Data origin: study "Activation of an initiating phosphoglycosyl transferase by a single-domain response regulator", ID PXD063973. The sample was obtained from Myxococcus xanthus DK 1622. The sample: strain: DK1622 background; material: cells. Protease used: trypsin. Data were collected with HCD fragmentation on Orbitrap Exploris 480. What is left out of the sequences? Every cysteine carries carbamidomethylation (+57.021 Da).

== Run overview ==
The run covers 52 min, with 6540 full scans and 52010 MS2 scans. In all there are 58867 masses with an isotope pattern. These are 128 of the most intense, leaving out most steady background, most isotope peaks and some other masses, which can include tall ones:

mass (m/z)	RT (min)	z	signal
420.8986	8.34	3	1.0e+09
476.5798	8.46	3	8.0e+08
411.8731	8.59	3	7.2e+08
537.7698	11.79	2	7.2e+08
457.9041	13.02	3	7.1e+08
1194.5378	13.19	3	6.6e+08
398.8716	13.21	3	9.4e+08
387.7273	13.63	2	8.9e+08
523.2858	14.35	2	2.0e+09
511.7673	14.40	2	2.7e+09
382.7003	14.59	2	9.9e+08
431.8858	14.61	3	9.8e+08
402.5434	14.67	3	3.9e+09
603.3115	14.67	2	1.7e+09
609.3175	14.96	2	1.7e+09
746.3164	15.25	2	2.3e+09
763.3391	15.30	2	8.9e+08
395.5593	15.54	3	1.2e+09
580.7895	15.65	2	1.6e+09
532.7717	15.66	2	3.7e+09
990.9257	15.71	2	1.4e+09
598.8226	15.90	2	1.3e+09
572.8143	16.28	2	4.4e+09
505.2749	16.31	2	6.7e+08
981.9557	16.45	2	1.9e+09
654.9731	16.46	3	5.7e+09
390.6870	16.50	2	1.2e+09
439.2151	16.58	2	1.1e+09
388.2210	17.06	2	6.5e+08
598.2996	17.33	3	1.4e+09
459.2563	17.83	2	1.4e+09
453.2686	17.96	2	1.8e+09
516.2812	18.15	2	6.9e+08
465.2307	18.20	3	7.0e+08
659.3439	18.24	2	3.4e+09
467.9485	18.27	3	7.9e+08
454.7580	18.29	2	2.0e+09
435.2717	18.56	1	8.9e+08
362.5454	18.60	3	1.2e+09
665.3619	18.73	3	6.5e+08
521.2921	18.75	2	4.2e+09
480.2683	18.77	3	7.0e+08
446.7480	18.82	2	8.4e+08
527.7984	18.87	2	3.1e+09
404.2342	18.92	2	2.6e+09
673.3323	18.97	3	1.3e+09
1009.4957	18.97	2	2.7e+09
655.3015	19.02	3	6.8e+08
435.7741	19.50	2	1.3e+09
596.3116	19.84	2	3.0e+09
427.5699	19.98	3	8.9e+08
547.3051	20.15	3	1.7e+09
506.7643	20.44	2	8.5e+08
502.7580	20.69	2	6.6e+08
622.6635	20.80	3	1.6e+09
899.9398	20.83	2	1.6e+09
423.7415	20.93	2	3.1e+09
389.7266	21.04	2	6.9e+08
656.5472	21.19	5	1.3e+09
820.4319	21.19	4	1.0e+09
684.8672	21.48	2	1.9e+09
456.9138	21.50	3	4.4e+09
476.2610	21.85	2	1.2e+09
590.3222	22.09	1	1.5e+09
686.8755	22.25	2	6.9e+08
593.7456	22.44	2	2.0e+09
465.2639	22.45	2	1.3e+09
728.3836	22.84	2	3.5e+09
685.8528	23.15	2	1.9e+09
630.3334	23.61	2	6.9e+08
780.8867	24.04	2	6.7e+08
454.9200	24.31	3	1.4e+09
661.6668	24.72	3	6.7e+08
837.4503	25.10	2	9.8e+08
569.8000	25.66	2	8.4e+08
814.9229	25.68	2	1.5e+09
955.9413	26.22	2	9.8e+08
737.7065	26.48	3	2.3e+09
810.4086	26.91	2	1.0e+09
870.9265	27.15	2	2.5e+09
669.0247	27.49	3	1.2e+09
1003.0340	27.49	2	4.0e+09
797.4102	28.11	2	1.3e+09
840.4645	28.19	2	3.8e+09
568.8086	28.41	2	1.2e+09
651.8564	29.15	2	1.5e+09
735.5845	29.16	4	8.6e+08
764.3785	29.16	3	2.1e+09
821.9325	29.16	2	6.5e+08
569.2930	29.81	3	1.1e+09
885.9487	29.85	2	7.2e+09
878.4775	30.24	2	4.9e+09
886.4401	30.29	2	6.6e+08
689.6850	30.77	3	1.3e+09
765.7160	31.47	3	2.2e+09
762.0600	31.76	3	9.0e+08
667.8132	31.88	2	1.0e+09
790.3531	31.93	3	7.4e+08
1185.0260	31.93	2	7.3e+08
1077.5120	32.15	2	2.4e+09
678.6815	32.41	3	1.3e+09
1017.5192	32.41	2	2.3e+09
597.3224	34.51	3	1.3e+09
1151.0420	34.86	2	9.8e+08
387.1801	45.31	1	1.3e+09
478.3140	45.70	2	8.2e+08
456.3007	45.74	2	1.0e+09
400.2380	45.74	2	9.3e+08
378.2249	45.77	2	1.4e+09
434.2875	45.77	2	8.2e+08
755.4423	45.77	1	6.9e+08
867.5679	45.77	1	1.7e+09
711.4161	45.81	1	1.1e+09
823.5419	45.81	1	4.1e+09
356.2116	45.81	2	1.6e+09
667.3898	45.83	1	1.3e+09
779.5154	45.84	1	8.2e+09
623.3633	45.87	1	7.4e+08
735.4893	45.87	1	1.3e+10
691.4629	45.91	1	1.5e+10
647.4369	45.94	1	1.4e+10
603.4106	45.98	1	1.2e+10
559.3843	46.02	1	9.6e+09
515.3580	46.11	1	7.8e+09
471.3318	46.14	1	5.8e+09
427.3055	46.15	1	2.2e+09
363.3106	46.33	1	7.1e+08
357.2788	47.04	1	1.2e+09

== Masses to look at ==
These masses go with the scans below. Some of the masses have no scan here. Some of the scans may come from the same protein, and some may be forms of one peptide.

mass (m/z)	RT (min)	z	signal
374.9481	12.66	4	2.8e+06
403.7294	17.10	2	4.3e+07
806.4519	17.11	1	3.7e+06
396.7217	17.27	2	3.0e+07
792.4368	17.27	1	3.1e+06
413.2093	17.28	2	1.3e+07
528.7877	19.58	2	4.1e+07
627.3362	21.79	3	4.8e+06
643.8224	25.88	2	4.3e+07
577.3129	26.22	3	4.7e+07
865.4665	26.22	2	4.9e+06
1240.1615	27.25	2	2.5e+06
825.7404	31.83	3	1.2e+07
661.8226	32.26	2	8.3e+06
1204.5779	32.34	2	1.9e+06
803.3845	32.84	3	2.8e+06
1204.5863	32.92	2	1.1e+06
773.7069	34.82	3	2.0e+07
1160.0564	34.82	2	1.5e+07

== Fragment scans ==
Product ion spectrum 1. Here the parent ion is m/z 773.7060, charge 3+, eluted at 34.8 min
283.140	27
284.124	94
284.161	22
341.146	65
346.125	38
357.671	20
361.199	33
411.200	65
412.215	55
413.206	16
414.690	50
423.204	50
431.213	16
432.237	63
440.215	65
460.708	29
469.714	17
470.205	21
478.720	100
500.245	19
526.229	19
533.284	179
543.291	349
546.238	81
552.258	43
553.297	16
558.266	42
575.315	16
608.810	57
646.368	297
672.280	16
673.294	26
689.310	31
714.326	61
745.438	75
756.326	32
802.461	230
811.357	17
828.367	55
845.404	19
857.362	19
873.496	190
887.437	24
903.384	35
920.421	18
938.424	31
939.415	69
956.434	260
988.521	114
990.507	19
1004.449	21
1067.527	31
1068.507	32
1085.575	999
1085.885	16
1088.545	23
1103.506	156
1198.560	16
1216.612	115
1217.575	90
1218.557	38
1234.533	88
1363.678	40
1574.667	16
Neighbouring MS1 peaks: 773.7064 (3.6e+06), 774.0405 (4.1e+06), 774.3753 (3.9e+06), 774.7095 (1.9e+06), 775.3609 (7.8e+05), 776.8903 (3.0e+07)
Candidates:
- VTTEDPANQFMPDAGVITAWR (99%)
Annotated peaks:
283.140: PAN internal
284.124: DPA internal
284.161: b(3)-H2O
341.146: PDAG internal
346.125: TED internal
361.199: y(2)
411.200: PANQ internal
413.206: b(4)-H2O
431.213: b(4)
432.237: y(3)
440.215: PDAGV internal
533.284: y(4)
543.291: y(10)^2
546.238: b(5)
553.297: PDAGVI internal
558.266: PANQF internal
608.810: y(11)^2
646.368: y(5)
689.310: PANQFM internal
714.326: b(7)
745.438: y(6)
802.461: y(7)
811.357: b(8)-NH3
828.367: b(8)
873.496: y(8)
887.437: y(16)^2
938.424: b(9)-H2O
939.415: b(9)-NH3
956.434: b(9)
988.521: y(9)
1085.575: y(10)
1103.506: b(10)
1216.612: y(11)
1234.533: b(11)
1363.678: y(12)
1574.667: b(15)

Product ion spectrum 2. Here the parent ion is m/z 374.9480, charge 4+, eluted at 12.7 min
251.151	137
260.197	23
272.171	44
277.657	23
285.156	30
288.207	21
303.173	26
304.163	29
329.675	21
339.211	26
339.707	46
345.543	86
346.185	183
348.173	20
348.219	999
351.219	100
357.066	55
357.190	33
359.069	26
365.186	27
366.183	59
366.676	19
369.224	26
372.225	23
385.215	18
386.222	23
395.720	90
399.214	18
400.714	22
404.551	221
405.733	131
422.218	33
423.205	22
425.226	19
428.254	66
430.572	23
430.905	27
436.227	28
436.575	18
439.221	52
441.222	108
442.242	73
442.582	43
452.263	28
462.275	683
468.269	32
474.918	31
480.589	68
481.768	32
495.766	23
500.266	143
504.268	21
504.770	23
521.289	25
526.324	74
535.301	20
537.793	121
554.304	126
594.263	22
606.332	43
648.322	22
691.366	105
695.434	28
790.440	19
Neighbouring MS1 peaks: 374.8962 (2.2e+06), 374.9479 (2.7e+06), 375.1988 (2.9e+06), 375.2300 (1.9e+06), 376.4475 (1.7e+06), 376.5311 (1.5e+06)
Candidates:
- GDLHGNIVHLHER (99%)
Annotated peaks:
277.657: y(4)^2
285.156: GNI internal
304.163: y(2)
346.185: y(5)^2
395.720: y(6)^2
404.551: y(10)^3
422.218: LHGN internal
423.205: b(4)
441.222: y(3)
442.242: y(11)^3
452.263: y(7)^2
480.589: y(12)^3
537.793: y(9)^2
554.304: y(4)
594.263: b(6)
606.332: y(10)^2
691.366: y(5)
790.440: y(6)

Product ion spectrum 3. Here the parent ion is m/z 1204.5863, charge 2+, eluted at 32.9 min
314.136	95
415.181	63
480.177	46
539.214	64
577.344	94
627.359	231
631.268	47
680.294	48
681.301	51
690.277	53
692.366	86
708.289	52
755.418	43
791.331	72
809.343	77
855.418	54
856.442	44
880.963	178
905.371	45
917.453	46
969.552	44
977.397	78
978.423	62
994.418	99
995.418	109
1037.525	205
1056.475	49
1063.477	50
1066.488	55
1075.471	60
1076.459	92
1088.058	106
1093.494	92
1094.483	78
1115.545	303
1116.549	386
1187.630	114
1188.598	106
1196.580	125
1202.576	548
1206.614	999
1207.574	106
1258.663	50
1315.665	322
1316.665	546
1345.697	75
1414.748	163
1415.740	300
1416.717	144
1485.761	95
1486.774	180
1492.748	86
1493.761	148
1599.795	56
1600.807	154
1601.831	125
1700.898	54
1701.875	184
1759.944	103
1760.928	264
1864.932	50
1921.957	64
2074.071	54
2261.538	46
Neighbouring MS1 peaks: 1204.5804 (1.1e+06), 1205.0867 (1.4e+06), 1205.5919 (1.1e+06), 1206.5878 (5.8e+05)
Candidates:
- LDGSN(+0.98)GYTNAVISPYYDSMLVK (90%)
Annotated peaks:
539.214: PYYD internal
577.344: y(5)
680.294: a(7)
690.277: b(7)-H2O
692.366: y(6)
708.289: b(7)
791.331: b(8)-H2O
809.343: b(8)
855.418: y(7)
905.371: b(9)-H2O
977.397: b(10)-NH3
994.418: b(10)
995.418: b(10) 13C
1075.471: b(11)-H2O
1076.459: b(11)-NH3
1093.494: b(11)
1115.545: y(9)
1116.549: y(9) 13C
1202.576: y(10)
1315.665: y(11)
1414.748: y(12)
1485.761: y(13)
1599.795: y(14)

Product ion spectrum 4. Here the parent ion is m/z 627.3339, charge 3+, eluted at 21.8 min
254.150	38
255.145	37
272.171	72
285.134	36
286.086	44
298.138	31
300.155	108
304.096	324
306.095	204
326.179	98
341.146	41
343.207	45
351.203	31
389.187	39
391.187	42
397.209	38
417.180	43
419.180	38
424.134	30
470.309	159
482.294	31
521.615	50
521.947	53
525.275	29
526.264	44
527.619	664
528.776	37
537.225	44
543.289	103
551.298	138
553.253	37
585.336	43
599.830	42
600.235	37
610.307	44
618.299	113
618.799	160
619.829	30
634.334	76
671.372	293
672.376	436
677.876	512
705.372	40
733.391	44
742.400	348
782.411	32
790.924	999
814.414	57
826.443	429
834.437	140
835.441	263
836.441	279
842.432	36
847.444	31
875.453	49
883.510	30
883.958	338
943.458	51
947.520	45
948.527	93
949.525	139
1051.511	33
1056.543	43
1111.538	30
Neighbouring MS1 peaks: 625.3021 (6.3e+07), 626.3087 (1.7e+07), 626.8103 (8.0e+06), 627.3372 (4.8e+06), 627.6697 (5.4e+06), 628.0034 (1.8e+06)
Candidates:
- LDAPEVGISRQEDVVPR (99%)
Annotated peaks:
255.145: y(2)-NH3
272.171: y(2)
298.138: APE internal
300.155: b(3)
397.209: b(4)
470.309: y(4)
527.619: y(14)^3
543.289: y(9)^2
551.298: y(15)^3
585.336: y(5)
599.830: y(10)^2
619.829: y(11)-NH3^2
677.876: y(12)^2
733.391: y(13)-H2O^2
742.400: y(13)^2
782.411: y(14)-NH3^2
790.924: y(14)^2
826.443: y(15)^2
842.432: y(7)
883.958: y(16)^2

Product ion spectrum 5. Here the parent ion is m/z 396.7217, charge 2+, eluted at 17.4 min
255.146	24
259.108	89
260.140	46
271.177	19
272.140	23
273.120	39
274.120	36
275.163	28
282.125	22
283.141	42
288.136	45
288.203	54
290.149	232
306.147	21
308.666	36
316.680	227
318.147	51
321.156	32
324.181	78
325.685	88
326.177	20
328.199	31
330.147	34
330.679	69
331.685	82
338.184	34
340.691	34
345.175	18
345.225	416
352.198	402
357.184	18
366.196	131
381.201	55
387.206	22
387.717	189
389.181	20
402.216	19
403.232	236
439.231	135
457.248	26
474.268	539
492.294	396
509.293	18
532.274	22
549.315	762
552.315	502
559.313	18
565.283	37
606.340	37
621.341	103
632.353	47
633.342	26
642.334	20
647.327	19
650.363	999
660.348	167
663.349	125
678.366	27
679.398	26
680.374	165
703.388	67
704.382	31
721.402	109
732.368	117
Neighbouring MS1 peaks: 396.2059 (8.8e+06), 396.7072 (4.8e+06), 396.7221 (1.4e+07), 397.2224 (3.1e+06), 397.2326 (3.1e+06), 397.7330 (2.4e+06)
Candidates:
- AATGFGIR (99%)
Annotated peaks:
271.177: y(2)-NH3
275.163: y(5)^2
283.141: b(4)-H2O
288.136: TGF-H2O internal
288.203: y(2)
306.147: TGF internal
316.680: y(6)-H2O^2
325.685: y(6)^2
328.199: y(3)-NH3
345.225: y(3)
352.198: y(7)-H2O^2
387.717: prec-H2O^2
492.294: y(4)
549.315: y(5)
632.353: y(6)-H2O
633.342: y(6)-NH3
650.363: y(6)
703.388: y(7)-H2O
721.402: y(7)

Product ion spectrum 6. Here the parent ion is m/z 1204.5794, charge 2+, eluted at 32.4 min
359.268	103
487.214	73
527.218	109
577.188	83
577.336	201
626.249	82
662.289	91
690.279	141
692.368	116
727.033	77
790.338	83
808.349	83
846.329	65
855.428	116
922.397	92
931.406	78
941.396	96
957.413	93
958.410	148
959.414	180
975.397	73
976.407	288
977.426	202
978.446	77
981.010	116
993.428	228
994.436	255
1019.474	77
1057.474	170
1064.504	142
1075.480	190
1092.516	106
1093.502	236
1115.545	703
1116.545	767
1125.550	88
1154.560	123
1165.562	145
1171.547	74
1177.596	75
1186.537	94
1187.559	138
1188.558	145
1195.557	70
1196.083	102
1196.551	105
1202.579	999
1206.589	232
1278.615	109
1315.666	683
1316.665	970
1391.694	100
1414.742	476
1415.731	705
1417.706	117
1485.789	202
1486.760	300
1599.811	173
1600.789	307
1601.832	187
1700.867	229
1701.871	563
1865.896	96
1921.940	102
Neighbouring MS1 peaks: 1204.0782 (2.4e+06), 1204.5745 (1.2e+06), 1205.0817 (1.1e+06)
Candidates:
- LDGSNGYTNAVISPYYDSMLVK via the M+1 peak (99%)
Annotated peaks:
359.268: y(3)
487.214: b(5)
527.218: b(6)-NH3
577.336: y(5)
626.249: PYYDS internal
690.279: b(7)-NH3
692.368: y(6)
790.338: b(8)-H2O
808.349: b(8)
855.428: y(7)
922.397: b(9)
976.407: b(10)-NH3
993.428: b(10)
994.436: b(10) 13C
1064.504: a(11)
1075.480: b(11)-NH3
1092.516: b(11)
1115.545: y(9)
1116.545: y(9) 13C
1187.559: b(12)-H2O
1188.558: b(12)-NH3
1195.557: prec-NH3^2
1202.579: y(10)
1315.666: y(11)
1316.665: y(11) 13C
1414.742: y(12)
1485.789: y(13)
1599.811: y(14)
1700.867: y(15)
1701.871: y(15) 13C

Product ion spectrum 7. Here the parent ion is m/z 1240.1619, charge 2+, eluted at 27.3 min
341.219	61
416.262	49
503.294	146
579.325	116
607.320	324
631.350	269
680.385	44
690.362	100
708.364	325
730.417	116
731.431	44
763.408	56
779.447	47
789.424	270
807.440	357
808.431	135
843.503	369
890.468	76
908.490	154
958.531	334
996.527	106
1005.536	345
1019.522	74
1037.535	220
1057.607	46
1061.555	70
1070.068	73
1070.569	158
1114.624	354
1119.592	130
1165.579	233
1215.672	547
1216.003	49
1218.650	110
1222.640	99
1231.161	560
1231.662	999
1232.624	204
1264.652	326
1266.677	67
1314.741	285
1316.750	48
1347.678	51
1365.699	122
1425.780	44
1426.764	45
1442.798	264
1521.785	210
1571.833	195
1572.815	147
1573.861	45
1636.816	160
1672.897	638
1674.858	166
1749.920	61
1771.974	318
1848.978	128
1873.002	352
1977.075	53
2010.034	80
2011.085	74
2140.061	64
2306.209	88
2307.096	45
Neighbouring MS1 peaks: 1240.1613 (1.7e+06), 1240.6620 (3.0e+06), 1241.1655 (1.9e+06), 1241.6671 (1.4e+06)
Candidates:
- LQVEHTVTEQVTGVDLVQSQLR (99%)
Annotated peaks:
341.219: b(3)
416.262: y(3)
503.294: y(4)
579.325: a(5)
607.320: b(5)
631.350: y(5)
690.362: b(6)-H2O
708.364: b(6)
730.417: y(6)
779.447: a(7)
789.424: b(7)-H2O
807.440: b(7)
843.503: y(7)
890.468: b(8)-H2O
908.490: b(8)
958.531: y(8)
996.527: y(18)-H2O^2
1005.536: y(18)^2
1019.522: b(9)-H2O
1037.535: b(9)
1057.607: y(9)
1061.555: y(19)-NH3^2
1070.068: y(19)^2
1070.569: y(19)^2 13C
1114.624: y(10)
1119.592: y(20)^2
1165.579: b(10)
1215.672: y(11)
1231.161: prec-H2O^2
1231.662: prec-NH3^2
1264.652: b(11)
1314.741: y(12)
1347.678: b(12)-H2O
1365.699: b(12)
1425.780: y(13)-NH3
1442.798: y(13)
1521.785: b(14)
1571.833: y(14)
1636.816: b(15)
1672.897: y(15)
1749.920: b(16)
1771.974: y(16)
1848.978: b(17)
1873.002: y(17)
2010.034: y(18)

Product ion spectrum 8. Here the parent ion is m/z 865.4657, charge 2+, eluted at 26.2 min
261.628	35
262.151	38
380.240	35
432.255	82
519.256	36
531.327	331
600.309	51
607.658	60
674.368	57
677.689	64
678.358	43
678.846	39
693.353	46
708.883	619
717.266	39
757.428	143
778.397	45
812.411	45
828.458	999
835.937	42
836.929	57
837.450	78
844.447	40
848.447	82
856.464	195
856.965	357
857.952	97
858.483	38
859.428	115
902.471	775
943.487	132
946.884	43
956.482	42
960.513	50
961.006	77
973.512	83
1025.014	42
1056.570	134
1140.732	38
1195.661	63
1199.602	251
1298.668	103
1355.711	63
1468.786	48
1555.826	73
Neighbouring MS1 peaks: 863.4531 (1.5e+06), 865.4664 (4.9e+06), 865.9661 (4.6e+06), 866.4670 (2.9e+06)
Candidates:
- IAEGFRLDAPEVGISR (99%)
Annotated peaks:
262.151: y(2)
432.255: y(4)
531.327: y(5)
600.309: b(11)^2
674.368: b(6)
678.358: b(13)^2
708.883: y(13)^2
757.428: y(7)
778.397: b(15)^2
828.458: y(8)
856.464: prec-H2O^2
856.965: prec-NH3^2
902.471: b(8)
943.487: y(9)
956.482: b(9)-NH3
973.512: b(9)
1056.570: y(10)
1195.661: y(11)-NH3
1199.602: b(11)
1298.668: b(12)
1355.711: b(13)
1468.786: b(14)
1555.826: b(15)

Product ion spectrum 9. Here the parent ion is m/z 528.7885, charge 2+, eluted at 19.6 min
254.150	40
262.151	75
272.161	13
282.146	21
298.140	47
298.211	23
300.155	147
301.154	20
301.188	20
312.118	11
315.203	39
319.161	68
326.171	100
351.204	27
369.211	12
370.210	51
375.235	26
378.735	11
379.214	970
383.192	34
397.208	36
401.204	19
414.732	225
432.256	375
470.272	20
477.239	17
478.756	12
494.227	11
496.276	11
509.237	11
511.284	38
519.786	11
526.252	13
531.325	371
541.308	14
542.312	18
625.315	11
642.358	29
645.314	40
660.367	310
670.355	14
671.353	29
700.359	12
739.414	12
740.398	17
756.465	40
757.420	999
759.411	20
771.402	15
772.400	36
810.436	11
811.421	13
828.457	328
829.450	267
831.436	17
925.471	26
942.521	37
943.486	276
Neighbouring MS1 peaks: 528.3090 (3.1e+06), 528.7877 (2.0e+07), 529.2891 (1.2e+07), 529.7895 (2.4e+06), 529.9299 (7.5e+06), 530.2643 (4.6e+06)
Compared with scan 8, the neutral mass is about 673.35 Da lighter. The peaks in common include scan 8's y(2), y(4), y(5), y(7), y(8) and y(9). Moved by the same mass: scan 8's b(9) to 300.155 (b(3) here), b(11) to 526.252 (b(5) here), b(12) to 625.315 (b(6) here).
Candidates:
- LDAPEVGISR (99%)
Annotated peaks:
262.151: y(2)
272.161: a(3)
282.146: b(3)-H2O
298.140: APE internal
300.155: b(3)
326.171: PEV internal
369.211: a(4)
370.210: y(7)-H2O^2
375.235: y(3)
379.214: y(7)^2
383.192: PEVG internal
397.208: b(4)
414.732: y(8)^2
432.256: y(4)
496.276: PEVGI internal
519.786: prec-H2O^2
526.252: b(5)
531.325: y(5)
625.315: b(6)
642.358: y(6)-H2O
660.367: y(6)
739.414: y(7)-H2O
740.398: y(7)-NH3
757.420: y(7)
828.457: y(8)
925.471: y(9)-H2O
943.486: y(9)
Probable second peptide in the scan: LGLTEAPTPR (2+), giving y(4) 470.272, y(5) 541.308, y(6) 670.355, y(7) 771.402

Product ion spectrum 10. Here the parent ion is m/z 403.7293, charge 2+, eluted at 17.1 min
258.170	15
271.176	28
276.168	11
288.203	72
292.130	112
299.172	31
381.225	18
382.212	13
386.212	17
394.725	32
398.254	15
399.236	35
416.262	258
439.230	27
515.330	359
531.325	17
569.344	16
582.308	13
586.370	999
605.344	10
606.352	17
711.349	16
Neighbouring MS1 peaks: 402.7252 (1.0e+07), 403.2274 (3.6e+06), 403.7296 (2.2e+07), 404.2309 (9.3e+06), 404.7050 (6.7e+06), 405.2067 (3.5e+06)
Candidates:
- GYAVQLR (99%)
Annotated peaks:
258.170: y(4)^2
271.176: y(2)-NH3
288.203: y(2)
292.130: b(3)
299.172: AVQ internal
394.725: prec-H2O^2
398.254: y(3)-H2O
399.236: y(3)-NH3
416.262: y(3)
515.330: y(4)
569.344: y(5)-NH3
586.370: y(5)

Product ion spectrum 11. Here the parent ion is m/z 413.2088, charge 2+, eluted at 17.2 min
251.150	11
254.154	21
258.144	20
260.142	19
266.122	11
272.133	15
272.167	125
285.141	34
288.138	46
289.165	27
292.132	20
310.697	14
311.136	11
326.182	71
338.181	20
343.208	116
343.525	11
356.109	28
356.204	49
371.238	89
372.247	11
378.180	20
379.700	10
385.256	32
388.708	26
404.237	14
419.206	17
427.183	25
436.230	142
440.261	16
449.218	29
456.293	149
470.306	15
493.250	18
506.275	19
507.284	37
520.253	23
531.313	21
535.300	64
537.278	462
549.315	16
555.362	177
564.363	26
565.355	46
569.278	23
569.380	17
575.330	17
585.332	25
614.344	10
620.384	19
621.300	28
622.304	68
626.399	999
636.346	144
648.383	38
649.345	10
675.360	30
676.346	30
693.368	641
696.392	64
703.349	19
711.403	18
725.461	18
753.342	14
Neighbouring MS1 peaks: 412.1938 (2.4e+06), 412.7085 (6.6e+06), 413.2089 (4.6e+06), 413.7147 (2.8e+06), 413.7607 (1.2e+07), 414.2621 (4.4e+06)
Candidates:
- MGVTFNR via the M+1 peak (90%)
Annotated peaks:
258.144: GVT internal
260.142: a(3)
272.133: y(2)-NH3
288.138: b(3)
289.165: y(2)
338.181: y(6)-H2O^2
419.206: y(3)-NH3
436.230: y(3)
520.253: y(4)-NH3
537.278: y(4)
636.346: y(5)
675.360: y(6)-H2O
676.346: y(6)-NH3
693.368: y(6)
Probable second peptide in the scan: TVAVIPAR (2+), giving y(3) 343.208, y(4) 456.293, y(5) 555.362, y(6) 626.399

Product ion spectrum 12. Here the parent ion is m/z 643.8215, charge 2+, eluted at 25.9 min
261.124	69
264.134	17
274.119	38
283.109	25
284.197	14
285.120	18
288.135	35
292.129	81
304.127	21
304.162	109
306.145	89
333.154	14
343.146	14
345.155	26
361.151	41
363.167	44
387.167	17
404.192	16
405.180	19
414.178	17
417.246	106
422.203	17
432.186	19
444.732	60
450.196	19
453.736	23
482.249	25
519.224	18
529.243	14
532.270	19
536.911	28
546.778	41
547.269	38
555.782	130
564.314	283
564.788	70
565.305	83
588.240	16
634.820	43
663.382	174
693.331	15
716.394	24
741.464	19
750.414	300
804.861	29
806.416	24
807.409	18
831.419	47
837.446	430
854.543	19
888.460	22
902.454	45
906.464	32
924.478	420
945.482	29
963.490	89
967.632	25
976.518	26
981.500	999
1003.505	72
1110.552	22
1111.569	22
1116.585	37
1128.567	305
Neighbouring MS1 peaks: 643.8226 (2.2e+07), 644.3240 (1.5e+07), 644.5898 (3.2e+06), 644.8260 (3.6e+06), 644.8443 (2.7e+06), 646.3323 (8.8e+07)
Candidates:
- SAFGSSSVFLER (99%)
Annotated peaks:
274.119: FGS-H2O internal
288.135: b(3)-H2O
292.129: FGS internal
304.162: y(2)
306.145: b(3)
345.155: b(4)-H2O
363.167: b(4)
417.246: y(3)
422.203: a(5)
432.186: b(5)-H2O
450.196: b(5)
453.736: y(8)-H2O^2
482.249: y(9)-H2O^2
519.224: b(6)-H2O
555.782: y(10)-H2O^2
564.314: y(4)
564.788: y(10)^2
634.820: prec-H2O^2
663.382: y(5)
750.414: y(6)
837.446: y(7)
906.464: y(8)-H2O
924.478: y(8)
963.490: y(9)-H2O
981.500: y(9)
1110.552: y(10)-H2O
1128.567: y(10)
Probable second peptide in the scan: AVLTADAIIDER (2+), giving b(3) 284.197, y(4) 532.270, y(6) 716.394, y(7) 831.419, y(8) 902.454, y(9) 1003.505, y(10) 1116.585

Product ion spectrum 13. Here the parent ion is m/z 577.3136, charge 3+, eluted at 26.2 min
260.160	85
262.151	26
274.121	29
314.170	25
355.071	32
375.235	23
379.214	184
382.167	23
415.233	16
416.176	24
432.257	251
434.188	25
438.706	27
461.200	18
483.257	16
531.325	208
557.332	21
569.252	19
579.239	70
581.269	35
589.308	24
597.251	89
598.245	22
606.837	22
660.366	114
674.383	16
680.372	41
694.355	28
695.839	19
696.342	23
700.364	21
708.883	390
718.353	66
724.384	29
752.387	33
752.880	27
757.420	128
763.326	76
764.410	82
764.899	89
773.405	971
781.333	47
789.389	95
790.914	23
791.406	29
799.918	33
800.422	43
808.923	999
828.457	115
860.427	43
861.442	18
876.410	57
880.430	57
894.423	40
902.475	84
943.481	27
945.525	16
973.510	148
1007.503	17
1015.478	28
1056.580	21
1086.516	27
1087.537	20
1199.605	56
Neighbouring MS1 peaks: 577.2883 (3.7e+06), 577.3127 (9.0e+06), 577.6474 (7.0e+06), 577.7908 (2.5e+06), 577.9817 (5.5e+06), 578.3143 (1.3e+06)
Same neutral mass as scan 8, in a different charge state and at about the same time. The peaks in common include scan 8's b(11), y(2), y(4), y(5), y(7), y(8), y(9) and y(13)^2.
Candidates:
- IAEGFRLDAPEVGISR (99%)
Annotated peaks:
262.151: y(2)
314.170: b(3)
375.235: y(3)
379.214: y(7)^2
415.233: y(4)-NH3
432.257: y(4)
531.325: y(5)
606.837: y(11)^2
660.366: y(6)
680.372: y(12)^2
700.364: y(13)-NH3^2
708.883: y(13)^2
757.420: y(7)
773.405: y(14)^2
799.918: y(15)-H2O^2
800.422: y(15)-H2O^2 13C
808.923: y(15)^2
828.457: y(8)
902.475: b(8)
943.481: y(9)
973.510: b(9)
1199.605: b(11)

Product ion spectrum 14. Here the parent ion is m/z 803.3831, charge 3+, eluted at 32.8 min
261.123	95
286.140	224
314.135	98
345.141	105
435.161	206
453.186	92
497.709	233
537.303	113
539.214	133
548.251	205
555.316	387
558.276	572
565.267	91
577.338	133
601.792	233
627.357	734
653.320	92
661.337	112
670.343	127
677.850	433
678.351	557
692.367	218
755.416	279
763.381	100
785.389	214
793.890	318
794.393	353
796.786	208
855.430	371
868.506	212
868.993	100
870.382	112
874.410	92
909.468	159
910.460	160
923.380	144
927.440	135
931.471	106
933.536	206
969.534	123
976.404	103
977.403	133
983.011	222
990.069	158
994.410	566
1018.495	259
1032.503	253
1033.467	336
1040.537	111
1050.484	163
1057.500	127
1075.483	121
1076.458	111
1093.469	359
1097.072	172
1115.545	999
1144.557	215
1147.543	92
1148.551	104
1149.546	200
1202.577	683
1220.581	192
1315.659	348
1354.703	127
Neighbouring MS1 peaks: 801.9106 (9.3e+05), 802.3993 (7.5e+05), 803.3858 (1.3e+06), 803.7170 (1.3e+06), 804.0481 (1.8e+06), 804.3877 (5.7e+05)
Same neutral mass as scan 3, in a different charge state and at about the same time. Recurring here: scan 3's b(10), y(5), y(6), y(7), y(9), y(10) and y(11).
Candidates:
- LDGSN(+0.98)GYTNAVISPYYDSMLVK (70%)
- LDGSNGYTN(+0.98)AVISPYYDSMLVK (15%)
- something unlisted (15%)
Too few site-determining ions to place the modification firmly.
Annotated peaks, taking the likeliest candidate:
286.140: b(3)
539.214: PYYD internal
558.276: y(9)^2
577.338: y(5)
601.792: y(10)^2
692.367: y(6)
855.430: y(7)
923.380: b(9)
976.404: b(10)-H2O
994.410: b(10)
1018.495: y(8)
1076.458: b(11)-NH3
1115.545: y(9)
1202.577: y(10)
1315.659: y(11)

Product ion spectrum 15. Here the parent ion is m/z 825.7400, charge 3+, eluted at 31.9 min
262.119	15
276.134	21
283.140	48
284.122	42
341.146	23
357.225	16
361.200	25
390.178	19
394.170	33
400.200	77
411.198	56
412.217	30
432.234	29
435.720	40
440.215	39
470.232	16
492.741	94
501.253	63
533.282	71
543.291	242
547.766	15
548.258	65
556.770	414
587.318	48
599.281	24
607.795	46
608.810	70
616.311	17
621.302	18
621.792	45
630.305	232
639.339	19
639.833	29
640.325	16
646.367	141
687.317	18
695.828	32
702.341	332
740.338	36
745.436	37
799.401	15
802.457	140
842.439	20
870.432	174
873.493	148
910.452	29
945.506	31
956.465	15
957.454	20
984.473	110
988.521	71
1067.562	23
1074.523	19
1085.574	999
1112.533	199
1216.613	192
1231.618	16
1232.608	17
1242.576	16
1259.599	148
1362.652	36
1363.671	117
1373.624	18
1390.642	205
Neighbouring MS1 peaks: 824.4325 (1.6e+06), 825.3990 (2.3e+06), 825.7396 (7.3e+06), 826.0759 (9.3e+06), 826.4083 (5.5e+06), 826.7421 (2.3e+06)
Against scan 1, the neutral mass is about 156.10 Da heavier. The peaks in common include that scan's y(7), y(8), y(9), y(10), y(10)^2, y(11), y(11)^2 and y(12). Moved by the same mass: that scan's b(4) to 587.318 (b(5) here), b(5) to 702.341 (b(6) here), b(7) to 870.432 (b(8) here), b(8) to 984.473 (b(9) here), b(9) to 1112.533 (b(10) here).
Candidates:
- RVTTEDPANQFMPDAGVITAWR (99%)
Annotated peaks:
276.134: QF internal
283.140: PAN internal
284.122: DPA internal
341.146: PDAG internal
357.225: b(3)
361.200: y(2)
390.178: NQF internal
400.200: b(7)^2
411.198: PANQ internal
432.234: y(3)
435.720: b(8)^2
440.215: PDAGV internal
492.741: b(9)^2
533.282: y(4)
543.291: y(10)^2
547.766: b(10)-H2O^2
548.258: b(10)-NH3^2
556.770: b(10)^2
587.318: b(5)
608.810: y(11)^2
621.302: b(11)-H2O^2
621.792: b(11)-NH3^2
630.305: b(11)^2
646.367: y(5)
687.317: b(12)-NH3^2
695.828: b(12)^2
702.341: b(6)
745.436: y(6)
799.401: b(7)
802.457: y(7)
842.439: a(8)
870.432: b(8)
873.493: y(8)
984.473: b(9)
988.521: y(9)
1067.562: y(10)-H2O
1085.574: y(10)
1112.533: b(10)
1216.613: y(11)
1242.576: b(11)-NH3
1259.599: b(11)
1362.652: a(12)
1363.671: y(12)
1373.624: b(12)-NH3
1390.642: b(12)

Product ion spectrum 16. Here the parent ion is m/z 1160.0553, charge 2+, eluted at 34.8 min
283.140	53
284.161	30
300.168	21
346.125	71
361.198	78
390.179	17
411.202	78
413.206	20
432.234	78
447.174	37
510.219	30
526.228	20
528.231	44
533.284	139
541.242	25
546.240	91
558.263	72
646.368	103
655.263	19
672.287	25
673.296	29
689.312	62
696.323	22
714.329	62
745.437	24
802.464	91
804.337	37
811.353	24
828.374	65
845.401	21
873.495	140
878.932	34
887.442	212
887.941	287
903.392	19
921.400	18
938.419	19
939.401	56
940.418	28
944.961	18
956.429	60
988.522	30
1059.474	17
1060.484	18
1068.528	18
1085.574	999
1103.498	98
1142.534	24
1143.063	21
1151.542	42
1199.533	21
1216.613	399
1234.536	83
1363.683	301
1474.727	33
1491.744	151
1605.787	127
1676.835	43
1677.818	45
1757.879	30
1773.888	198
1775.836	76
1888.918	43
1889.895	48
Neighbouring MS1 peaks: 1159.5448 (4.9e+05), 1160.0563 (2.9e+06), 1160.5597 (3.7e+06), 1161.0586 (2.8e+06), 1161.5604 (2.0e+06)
The same neutral mass as scan 1, at another charge and at about the same time. The peaks in common include that scan's y(6), y(7), y(8), y(9), y(10), y(11), y(12) and y(16)^2.
Candidates:
- VTTEDPANQFMPDAGVITAWR (99%)
Annotated peaks:
283.140: PAN internal
284.161: b(3)-H2O
346.125: TED internal
361.198: y(2)
390.179: NQF internal
411.202: PANQ internal
413.206: b(4)-H2O
432.234: y(3)
447.174: TTED internal
528.231: b(5)-H2O
533.284: y(4)
546.240: b(5)
646.368: y(5)
689.312: PANQFM internal
696.323: b(7)-H2O
714.329: b(7)
745.437: y(6)
802.464: y(7)
811.353: b(8)-NH3
828.374: b(8)
873.495: y(8)
878.932: y(16)-NH3^2
887.442: y(16)^2
887.941: y(16)^2 13C
938.419: b(9)-H2O
939.401: b(9)-NH3
944.961: y(17)^2
956.429: b(9)
988.522: y(9)
1085.574: y(10)
1103.498: b(10)
1151.542: prec-NH3^2
1216.613: y(11)
1234.536: b(11)
1363.683: y(12)
1474.727: y(13)-NH3
1491.744: y(13)
1605.787: y(14)
1676.835: y(15)
1773.888: y(16)
1888.918: y(17)

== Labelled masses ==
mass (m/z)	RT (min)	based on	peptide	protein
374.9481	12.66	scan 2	GDLHGNIVHLHER	pyc
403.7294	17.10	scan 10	GYAVQLR	pyc
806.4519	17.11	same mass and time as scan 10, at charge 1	GYAVQLR	pyc
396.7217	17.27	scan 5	AATGFGIR	pyc
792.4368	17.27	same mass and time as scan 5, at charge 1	AATGFGIR	pyc
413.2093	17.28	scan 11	MGVTFNR via the M+1 peak	sdhA
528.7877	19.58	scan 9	LDAPEVGISR	pyc
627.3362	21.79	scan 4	LDAPEVGISRQEDVVPR	pyc
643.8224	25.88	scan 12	SAFGSSSVFLER	pyc
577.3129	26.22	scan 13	IAEGFRLDAPEVGISR	pyc
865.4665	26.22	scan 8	IAEGFRLDAPEVGISR	pyc
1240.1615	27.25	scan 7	LQVEHTVTEQVTGVDLVQSQLR	pyc
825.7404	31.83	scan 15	RVTTEDPANQFMPDAGVITAWR	pyc
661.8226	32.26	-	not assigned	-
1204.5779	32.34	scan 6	LDGSNGYTNAVISPYYDSMLVK via the M+1 peak	pyc
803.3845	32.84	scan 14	LDGSN(+0.98)GYTNAVISPYYDSMLVK (site uncertain)	pyc
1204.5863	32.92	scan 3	LDGSN(+0.98)GYTNAVISPYYDSMLVK	pyc
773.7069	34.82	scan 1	VTTEDPANQFMPDAGVITAWR	pyc
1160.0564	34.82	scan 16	VTTEDPANQFMPDAGVITAWR	pyc

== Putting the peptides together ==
- Scans 1, 2, 3, 4, 5, 6, 7, 8, 9, 10, 12, 13, 14, 15 and 16: 11 peptides of Pyruvate carboxylase (pyc, Q1D5L2). These scans cover residues 198-209, 223-235 and 300-402 of its 1164 residues.